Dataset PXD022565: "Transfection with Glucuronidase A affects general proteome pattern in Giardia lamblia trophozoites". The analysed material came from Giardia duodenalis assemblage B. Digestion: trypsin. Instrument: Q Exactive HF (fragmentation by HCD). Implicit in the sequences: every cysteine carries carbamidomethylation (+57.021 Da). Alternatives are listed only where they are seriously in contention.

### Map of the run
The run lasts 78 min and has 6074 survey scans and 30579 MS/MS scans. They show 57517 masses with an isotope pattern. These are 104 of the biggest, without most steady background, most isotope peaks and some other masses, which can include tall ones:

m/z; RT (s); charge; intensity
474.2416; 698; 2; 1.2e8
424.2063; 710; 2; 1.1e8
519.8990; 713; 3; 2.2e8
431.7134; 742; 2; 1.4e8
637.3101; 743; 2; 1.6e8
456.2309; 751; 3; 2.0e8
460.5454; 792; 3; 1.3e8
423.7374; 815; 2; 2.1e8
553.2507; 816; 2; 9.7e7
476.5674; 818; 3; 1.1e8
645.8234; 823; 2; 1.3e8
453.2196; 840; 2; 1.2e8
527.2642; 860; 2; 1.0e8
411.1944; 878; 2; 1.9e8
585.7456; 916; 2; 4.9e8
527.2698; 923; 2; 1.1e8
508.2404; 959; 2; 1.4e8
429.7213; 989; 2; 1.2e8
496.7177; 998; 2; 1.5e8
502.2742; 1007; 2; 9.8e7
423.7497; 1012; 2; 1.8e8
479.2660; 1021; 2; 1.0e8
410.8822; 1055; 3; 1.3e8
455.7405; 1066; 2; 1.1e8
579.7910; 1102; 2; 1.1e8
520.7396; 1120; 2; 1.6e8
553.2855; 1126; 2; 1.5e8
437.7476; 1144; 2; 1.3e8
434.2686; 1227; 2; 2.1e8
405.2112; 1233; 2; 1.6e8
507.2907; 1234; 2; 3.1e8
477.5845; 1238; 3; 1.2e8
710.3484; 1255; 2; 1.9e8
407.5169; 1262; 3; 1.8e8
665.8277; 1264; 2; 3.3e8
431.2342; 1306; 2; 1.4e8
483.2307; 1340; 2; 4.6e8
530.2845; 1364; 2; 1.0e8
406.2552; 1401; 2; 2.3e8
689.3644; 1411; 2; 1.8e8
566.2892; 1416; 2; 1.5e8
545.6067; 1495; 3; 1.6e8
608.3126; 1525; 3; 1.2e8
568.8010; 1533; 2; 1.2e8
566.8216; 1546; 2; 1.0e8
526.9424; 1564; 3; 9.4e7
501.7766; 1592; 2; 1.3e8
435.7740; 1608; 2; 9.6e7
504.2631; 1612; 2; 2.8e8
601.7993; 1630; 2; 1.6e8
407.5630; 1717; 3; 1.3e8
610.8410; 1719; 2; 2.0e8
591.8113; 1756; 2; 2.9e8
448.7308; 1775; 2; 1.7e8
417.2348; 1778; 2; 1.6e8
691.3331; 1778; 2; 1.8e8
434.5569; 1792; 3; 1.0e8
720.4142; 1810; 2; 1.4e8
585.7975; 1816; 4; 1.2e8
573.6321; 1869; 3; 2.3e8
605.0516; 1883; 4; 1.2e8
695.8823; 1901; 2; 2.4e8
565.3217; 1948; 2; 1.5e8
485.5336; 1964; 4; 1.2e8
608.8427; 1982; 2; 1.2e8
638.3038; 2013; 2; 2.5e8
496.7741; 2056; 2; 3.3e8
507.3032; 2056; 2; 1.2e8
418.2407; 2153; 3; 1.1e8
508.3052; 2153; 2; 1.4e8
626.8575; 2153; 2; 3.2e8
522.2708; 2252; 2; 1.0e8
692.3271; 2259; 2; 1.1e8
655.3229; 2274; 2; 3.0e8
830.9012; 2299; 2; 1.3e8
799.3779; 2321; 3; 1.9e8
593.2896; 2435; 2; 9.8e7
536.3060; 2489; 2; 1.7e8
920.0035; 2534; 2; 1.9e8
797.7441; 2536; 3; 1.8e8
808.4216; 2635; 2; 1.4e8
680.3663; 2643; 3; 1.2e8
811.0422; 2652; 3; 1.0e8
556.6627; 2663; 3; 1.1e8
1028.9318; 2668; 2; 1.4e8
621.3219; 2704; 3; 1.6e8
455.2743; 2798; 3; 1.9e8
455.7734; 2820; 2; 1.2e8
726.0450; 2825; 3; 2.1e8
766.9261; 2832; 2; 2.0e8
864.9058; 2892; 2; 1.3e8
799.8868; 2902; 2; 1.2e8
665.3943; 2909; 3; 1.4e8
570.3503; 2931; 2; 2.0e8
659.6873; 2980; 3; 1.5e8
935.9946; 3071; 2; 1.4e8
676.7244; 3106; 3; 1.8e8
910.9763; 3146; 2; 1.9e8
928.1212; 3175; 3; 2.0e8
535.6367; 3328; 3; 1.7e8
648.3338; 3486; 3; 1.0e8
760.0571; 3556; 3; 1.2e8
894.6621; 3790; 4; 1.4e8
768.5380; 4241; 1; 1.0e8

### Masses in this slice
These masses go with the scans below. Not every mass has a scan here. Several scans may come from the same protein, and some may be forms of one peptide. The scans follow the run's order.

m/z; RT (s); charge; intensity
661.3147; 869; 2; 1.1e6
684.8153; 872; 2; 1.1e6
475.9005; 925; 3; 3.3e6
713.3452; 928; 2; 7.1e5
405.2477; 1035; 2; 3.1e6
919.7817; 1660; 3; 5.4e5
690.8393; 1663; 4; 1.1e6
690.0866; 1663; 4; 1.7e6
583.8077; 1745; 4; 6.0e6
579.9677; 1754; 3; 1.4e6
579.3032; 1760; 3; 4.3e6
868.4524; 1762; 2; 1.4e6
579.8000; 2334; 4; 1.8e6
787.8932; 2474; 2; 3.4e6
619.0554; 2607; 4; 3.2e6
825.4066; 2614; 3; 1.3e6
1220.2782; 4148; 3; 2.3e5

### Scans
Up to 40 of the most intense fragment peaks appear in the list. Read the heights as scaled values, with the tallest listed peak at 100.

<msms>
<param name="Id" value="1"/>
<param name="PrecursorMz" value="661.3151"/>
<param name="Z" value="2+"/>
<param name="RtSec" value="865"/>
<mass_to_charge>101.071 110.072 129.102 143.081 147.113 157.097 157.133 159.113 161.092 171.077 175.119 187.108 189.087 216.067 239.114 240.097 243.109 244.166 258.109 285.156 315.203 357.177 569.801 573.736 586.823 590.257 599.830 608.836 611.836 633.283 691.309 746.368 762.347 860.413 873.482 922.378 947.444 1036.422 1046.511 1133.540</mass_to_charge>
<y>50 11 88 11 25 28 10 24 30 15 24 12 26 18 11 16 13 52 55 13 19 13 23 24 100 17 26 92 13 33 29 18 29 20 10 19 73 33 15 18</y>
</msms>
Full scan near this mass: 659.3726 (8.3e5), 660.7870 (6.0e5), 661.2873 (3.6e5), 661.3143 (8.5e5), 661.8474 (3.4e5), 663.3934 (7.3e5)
Candidate: TSSVSNINDEQK [confident]
Peak labels:
- imm Q, 101.07
- y1-H2O, 129.10
- y1, 147.11
- a2, 161.09
- b2-H2O, 171.08
- b2, 189.09
- b3-H2O, 258.11
- b4-H2O, 357.18
- y5, 633.28
- y6, 746.37
- y7, 860.41
- y8, 947.44
- y9, 1046.51
- y10, 1133.54

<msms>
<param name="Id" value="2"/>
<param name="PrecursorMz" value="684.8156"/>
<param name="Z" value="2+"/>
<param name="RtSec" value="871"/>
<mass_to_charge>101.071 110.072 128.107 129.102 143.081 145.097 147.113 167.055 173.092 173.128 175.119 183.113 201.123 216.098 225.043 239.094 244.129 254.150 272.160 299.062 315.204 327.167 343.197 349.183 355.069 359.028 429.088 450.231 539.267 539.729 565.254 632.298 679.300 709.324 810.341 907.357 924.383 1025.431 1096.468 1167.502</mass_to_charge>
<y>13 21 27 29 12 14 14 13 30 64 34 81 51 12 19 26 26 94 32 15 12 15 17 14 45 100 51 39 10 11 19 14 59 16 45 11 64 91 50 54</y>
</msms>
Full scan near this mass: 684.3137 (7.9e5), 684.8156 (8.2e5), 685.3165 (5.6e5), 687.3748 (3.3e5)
Candidate: VTAATNMNDTSSR selected as M+1 [confident]
Peak labels:
- internal-AA, 143.08
- internal-TA-CO, 145.10
- internal-TA, 173.09
- a2, 173.13
- y1, 175.12
- b2-H2O, 183.11
- b2, 201.12
- internal-TN, 216.10
- internal-TAA, 244.13
- b3-H2O, 254.15
- b3, 272.16
- a4, 315.20
- b4, 343.20
- y3, 349.18
- y4, 450.23
- y10-H2O²⁺, 539.73
- y5, 565.25
- y6, 679.30
- y7, 810.34
- y8-NH3, 907.36
- y8, 924.38
- y9, 1025.43
- y10, 1096.47
- y11, 1167.50

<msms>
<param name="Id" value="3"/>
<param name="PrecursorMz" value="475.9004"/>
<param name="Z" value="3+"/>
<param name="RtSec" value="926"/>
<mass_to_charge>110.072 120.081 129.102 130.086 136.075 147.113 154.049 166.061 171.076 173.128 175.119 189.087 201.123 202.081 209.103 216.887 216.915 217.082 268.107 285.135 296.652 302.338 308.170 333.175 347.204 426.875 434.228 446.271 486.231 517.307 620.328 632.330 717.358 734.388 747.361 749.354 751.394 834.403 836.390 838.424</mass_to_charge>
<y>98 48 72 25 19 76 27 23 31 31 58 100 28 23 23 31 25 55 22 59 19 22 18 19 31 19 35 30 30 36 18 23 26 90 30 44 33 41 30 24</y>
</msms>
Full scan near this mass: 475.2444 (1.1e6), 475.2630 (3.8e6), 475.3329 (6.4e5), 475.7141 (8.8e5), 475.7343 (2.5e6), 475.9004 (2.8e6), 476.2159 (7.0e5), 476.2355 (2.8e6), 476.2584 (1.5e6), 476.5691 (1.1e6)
Candidate: FHAVHSDDAVTAR [confident]
Peak labels:
- imm H, 110.07
- imm F, 120.08
- y1, 175.12
- b2, 285.14
- b5²⁺, 296.65
- internal-HAV, 308.17
- y3, 347.20
- y12³⁺, 426.88
- y4, 446.27
- y9²⁺, 486.23
- y5, 517.31
- y6, 632.33
- y7, 747.36
- y8, 834.40

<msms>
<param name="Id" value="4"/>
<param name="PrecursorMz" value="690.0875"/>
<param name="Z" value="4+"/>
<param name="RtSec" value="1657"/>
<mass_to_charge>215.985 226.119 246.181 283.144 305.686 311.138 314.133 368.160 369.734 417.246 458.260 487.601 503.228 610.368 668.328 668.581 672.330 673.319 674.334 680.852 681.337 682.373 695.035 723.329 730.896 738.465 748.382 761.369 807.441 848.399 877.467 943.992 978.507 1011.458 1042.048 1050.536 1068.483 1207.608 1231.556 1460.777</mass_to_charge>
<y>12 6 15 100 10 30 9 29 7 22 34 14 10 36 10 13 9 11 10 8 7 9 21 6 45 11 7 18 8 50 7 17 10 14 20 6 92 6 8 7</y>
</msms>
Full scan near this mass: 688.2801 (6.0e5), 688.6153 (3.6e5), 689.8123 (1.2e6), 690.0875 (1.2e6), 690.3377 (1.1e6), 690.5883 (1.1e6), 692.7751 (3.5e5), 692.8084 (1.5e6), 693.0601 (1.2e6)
Candidate: SPENSCPVTTSHPPQVDADKPQIPR [fairly confident]
Peak labels:
- y5²⁺, 305.69
- b3, 314.13
- y6²⁺, 369.73
- y13³⁺, 487.60
- y5, 610.37
- y24⁴⁺, 668.33
- y24⁴⁺ 13C, 668.58
- y12²⁺, 682.37
- y19³⁺, 695.04
- y13²⁺, 730.90
- y6, 738.47
- y20³⁺, 748.38
- y17²⁺, 943.99
- y19²⁺, 1042.05
- y13, 1460.78
Probably mixed in: FYGYSSSEPDVK (2+), giving y2 246.18, b2 311.14, b3 368.16, y4 458.26, y6 674.33, y7 761.37, y8 848.40, y9 1011.46, y10 1068.48

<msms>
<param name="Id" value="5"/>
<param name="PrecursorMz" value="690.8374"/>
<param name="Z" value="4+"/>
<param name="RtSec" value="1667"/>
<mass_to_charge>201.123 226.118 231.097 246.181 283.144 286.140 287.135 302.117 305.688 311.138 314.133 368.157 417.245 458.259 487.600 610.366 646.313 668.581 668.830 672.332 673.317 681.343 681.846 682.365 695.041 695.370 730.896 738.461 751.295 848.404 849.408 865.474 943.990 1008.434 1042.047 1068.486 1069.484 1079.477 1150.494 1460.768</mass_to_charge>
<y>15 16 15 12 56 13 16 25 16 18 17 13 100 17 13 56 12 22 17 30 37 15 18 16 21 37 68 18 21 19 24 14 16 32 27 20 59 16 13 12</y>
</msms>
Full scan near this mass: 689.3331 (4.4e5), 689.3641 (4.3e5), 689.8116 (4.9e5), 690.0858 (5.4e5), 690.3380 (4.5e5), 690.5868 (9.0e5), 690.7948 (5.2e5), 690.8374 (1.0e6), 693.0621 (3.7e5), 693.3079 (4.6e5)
Candidate: SPENSCPVTTSHPPQVDADKPQIPR selected as M+3 [leaning] / SPEN(deam)SCPVTTSHPPQVDADKPQIPR selected as M+2 [doubtful]
Peak labels for the first candidate:
- a3, 286.14
- y5²⁺, 305.69
- b3, 314.13
- y13³⁺, 487.60
- y5, 610.37
- y12²⁺, 682.37
- y19³⁺, 695.04
- y19³⁺ 13C, 695.37
- y13²⁺, 730.90
- y6, 738.46
- y17²⁺, 943.99
- y19²⁺, 1042.05
- y13, 1460.77

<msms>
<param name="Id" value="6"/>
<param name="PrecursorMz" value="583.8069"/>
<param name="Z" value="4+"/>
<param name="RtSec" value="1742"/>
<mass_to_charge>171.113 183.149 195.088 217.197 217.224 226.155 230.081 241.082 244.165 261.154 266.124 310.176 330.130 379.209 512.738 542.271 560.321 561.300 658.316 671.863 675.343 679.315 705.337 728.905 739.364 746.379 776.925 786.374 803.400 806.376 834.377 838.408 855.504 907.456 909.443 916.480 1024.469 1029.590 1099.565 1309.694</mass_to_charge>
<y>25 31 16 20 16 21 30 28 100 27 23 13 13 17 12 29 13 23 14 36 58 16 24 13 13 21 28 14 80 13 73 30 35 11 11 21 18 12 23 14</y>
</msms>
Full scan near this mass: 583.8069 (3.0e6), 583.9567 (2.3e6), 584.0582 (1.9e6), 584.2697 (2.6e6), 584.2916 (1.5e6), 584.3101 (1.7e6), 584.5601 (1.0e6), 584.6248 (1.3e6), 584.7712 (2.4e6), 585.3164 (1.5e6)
Candidate: TPQQHSTPLSMTGQRPVLEPK [tentative]
Peak labels:
- a2, 171.11
- y2-H2O, 226.16
- y2, 244.17
- y12²⁺, 671.86
- b6, 679.32
- y14²⁺, 776.93

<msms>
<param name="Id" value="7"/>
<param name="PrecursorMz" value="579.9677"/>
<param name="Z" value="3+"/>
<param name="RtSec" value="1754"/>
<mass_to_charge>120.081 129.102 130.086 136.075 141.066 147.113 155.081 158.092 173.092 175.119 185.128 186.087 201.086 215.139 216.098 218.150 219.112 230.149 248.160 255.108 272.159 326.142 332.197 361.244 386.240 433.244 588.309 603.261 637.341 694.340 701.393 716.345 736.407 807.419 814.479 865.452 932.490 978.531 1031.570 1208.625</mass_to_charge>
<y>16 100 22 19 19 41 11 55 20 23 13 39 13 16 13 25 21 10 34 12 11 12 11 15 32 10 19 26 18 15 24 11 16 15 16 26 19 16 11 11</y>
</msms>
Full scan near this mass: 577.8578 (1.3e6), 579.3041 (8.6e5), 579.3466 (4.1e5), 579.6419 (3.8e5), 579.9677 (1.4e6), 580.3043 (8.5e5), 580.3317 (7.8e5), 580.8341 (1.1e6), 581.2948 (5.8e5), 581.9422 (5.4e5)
Candidate: NASAIATEIEVNHPAAK selected as M+2 [fairly confident]
Protein: CCT-theta (QR46_2878, A0A132NSP7)
Peak labels:
- y1-H2O, 129.10
- y1-NH3, 130.09
- y1, 147.11
- a2, 158.09
- b2, 186.09
- y2, 218.15
- b3-H2O, 255.11
- y3-NH3, 272.16
- b4-H2O, 326.14
- y4, 386.24
- y6, 637.34
- y7, 736.41
- y8, 865.45
- y9, 978.53
- y11, 1208.63

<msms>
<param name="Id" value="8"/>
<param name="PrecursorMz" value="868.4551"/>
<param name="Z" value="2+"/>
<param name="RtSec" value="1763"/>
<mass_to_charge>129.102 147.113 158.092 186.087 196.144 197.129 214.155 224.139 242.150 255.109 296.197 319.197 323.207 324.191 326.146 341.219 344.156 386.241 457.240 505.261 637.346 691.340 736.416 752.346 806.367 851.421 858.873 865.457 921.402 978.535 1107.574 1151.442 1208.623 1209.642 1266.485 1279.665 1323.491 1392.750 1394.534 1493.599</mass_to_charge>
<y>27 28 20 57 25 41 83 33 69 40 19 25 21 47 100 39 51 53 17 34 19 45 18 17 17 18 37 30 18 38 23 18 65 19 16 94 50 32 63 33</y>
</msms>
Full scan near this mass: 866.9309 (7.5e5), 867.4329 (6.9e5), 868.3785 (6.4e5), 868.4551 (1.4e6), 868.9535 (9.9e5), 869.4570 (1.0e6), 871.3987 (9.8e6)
Candidate: NASAIATEIEVNHPAAK [confident]
Protein: CCT-theta (QR46_2878, A0A132NSP7)
Peak labels:
- y1-H2O, 129.10
- y1, 147.11
- a2, 158.09
- b2, 186.09
- b3-H2O, 255.11
- b4-H2O, 326.15
- b4, 344.16
- y4, 386.24
- b5, 457.24
- y6, 637.35
- y7, 736.42
- y8, 865.46
- y9, 978.54
- y10, 1107.57
- y11, 1208.62
- y12, 1279.67
- y13, 1392.75
Probably mixed in: QLVAGDDDDDWGETAK (2+), giving b2 242.15, y3 319.20, b3 341.22, y5 505.26, y6 691.34, y7 806.37, y8 921.40, y11 1266.49, y12 1323.49, y13 1394.53, y14 1493.60

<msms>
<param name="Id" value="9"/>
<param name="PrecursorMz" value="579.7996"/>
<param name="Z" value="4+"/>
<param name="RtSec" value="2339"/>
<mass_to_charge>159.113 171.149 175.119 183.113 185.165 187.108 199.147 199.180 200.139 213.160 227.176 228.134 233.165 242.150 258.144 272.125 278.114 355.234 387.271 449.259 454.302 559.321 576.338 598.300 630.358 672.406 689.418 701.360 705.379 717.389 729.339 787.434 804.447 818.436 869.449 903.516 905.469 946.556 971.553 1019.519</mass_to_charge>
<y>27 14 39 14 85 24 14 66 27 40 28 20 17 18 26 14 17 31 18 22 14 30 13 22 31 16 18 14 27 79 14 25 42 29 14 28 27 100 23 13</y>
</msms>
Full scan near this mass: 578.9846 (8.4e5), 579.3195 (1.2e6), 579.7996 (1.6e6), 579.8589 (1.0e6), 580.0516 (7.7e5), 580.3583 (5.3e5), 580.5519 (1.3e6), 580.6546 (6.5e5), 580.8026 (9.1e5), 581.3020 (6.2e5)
Candidate: FLHEAMNANLGDVVVDDTVKK selected as M+1 [fairly confident]
Peak labels:
- y4³⁺, 159.11
- a2, 233.17
- b5, 598.30
- y6, 705.38
- b6, 729.34
- y7, 804.45
- y8, 903.52

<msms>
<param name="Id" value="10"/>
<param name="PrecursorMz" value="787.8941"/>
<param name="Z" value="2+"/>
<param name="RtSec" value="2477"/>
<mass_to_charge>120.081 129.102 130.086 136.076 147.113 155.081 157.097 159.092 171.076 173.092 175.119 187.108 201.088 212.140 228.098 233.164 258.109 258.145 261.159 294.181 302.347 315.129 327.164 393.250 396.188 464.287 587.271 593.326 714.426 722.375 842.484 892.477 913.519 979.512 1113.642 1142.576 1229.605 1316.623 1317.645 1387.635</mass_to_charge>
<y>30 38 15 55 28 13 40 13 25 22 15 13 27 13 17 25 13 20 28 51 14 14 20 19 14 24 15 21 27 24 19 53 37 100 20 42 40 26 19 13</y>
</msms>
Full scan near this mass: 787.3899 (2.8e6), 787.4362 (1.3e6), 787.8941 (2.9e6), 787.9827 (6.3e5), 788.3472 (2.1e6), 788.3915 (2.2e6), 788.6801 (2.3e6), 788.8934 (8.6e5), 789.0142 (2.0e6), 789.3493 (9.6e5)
Candidate: VGTSSYSGLEEAVFK selected as M+1 [confident]
Protein: CCT-theta (QR46_2878, A0A132NSP7)
Peak labels:
- imm F, 120.08
- a2, 129.10
- y1-NH3, 130.09
- imm Y, 136.08
- y1, 147.11
- b2, 157.10
- internal-EA-CO, 173.09
- internal-EA, 201.09
- b3, 258.15
- y2, 294.18
- b4-H2O, 327.16
- y3, 393.25
- y4, 464.29
- y5, 593.33
- y6, 722.38
- y8, 892.48
- y9, 979.51
- y10, 1142.58
- y11, 1229.61

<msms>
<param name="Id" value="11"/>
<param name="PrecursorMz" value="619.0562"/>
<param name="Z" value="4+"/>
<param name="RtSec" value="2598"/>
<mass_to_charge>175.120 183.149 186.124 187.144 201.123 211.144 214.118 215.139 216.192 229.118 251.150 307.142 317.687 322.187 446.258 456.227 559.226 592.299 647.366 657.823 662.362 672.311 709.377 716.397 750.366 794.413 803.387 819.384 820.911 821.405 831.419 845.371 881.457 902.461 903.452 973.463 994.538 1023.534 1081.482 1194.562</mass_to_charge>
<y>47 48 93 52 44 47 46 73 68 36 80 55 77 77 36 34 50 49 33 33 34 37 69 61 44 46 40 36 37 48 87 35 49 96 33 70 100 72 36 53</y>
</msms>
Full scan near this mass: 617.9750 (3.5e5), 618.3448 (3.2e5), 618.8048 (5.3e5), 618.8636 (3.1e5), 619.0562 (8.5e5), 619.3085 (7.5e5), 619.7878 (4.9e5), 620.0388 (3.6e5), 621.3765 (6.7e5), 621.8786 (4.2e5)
Candidate: KHEGSFWTPLMNAAADGNVEAVK selected as M+1 [fairly confident]
Peak labels:
- internal-AAA, 214.12
- y4, 446.26
- internal-PLMN, 456.23
- b10²⁺, 592.30
- b11²⁺, 657.82
- y7, 716.40
- b13²⁺, 750.37
- b15²⁺, 821.41
- y8, 831.42
- y9, 902.46
- b8, 973.46

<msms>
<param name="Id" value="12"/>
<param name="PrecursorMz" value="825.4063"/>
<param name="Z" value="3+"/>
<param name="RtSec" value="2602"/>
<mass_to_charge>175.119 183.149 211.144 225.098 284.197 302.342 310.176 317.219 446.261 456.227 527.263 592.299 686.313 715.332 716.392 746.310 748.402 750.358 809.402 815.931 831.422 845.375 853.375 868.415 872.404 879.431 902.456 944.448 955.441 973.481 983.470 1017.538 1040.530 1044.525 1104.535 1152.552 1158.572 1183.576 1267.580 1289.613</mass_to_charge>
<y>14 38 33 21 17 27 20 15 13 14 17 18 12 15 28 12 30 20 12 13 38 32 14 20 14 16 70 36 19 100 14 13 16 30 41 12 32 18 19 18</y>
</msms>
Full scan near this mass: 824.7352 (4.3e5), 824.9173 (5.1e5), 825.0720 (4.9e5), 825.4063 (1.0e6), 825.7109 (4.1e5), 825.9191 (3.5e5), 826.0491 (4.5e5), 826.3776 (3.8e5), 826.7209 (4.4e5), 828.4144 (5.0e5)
Candidate: KHEGSFWTPLMNAAADGNVEAVK selected as M+2 [confident]
Peak labels:
- internal-PL-CO, 183.15
- internal-PL, 211.14
- y3, 317.22
- y4, 446.26
- internal-PLMN, 456.23
- internal-PLMNA, 527.26
- b10²⁺, 592.30
- b6, 686.31
- y7, 716.39
- b13²⁺, 750.36
- y8, 831.42
- b7, 872.40
- y9, 902.46
- b8-H2O, 955.44
- y10, 973.48
- y11, 1044.53
- y12, 1158.57
- b10, 1183.58
- y13, 1289.61

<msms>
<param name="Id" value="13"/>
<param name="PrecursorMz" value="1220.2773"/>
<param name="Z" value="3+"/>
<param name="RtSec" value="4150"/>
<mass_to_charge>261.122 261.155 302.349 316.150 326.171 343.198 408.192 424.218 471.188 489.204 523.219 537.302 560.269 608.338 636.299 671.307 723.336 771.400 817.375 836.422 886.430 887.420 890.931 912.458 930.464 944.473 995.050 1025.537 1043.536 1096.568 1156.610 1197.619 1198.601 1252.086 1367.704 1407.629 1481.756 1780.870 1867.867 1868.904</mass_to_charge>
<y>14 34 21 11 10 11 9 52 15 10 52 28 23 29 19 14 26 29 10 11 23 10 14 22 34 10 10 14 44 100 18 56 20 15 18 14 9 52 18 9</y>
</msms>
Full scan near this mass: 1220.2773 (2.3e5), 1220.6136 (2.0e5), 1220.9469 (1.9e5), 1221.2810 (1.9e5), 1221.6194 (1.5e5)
Candidate: EMLDVTQILLPYFDLSPDSNGLTPIDYAIYNK [confident]
Peak labels:
- internal-PY, 261.12
- y2, 261.16
- internal-DVT, 316.15
- internal-PID, 326.17
- internal-TQI, 343.20
- internal-PYF, 408.19
- y3, 424.22
- b4-H2O, 471.19
- b4, 489.20
- internal-PYFD, 523.22
- y4, 537.30
- internal-PIDYA, 560.27
- y5, 608.34
- internal-PYFDL, 636.30
- b6-H2O, 671.31
- internal-PYFDLS, 723.34
- y6, 771.40
- b7, 817.38
- y7, 886.43
- y16²⁺, 890.93
- b8-H2O, 912.46
- b8, 930.46
- b9-H2O, 1025.54
- b9, 1043.54
- y9, 1096.57
- b10, 1156.61
- y10, 1197.62
- y22²⁺, 1252.09
- y12, 1367.70
- y13, 1481.76
- y16, 1780.87

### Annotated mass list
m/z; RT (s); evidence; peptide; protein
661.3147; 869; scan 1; TSSVSNINDEQK; -
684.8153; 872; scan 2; VTAATNMNDTSSR selected as M+1; -
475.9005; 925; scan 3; FHAVHSDDAVTAR; -
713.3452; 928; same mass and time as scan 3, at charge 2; FHAVHSDDAVTAR; -
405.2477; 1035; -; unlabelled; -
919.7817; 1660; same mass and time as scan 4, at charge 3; SPENSCPVTTSHPPQVDADKPQIPR; -
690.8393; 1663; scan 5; SPENSCPVTTSHPPQVDADKPQIPR selected as M+3 (uncertain); -
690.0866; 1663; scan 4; SPENSCPVTTSHPPQVDADKPQIPR; -
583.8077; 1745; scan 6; TPQQHSTPLSMTGQRPVLEPK (uncertain); -
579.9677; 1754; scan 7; NASAIATEIEVNHPAAK selected as M+2; CCT-theta (A0A132NSP7)
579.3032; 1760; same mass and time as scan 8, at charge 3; NASAIATEIEVNHPAAK; CCT-theta (A0A132NSP7)
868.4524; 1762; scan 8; NASAIATEIEVNHPAAK; CCT-theta (A0A132NSP7)
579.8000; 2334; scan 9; FLHEAMNANLGDVVVDDTVKK selected as M+1; -
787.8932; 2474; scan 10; VGTSSYSGLEEAVFK selected as M+1; CCT-theta (A0A132NSP7)
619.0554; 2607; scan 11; KHEGSFWTPLMNAAADGNVEAVK selected as M+1; -
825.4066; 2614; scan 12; KHEGSFWTPLMNAAADGNVEAVK selected as M+2; -
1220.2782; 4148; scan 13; EMLDVTQILLPYFDLSPDSNGLTPIDYAIYNK; -

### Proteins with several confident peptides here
- Scans 7, 8 and 10: 2 peptides of CCT-theta (QR46_2878, A0A132NSP7). These scans cover residues 11-25 and 62-78 of its 560 residues.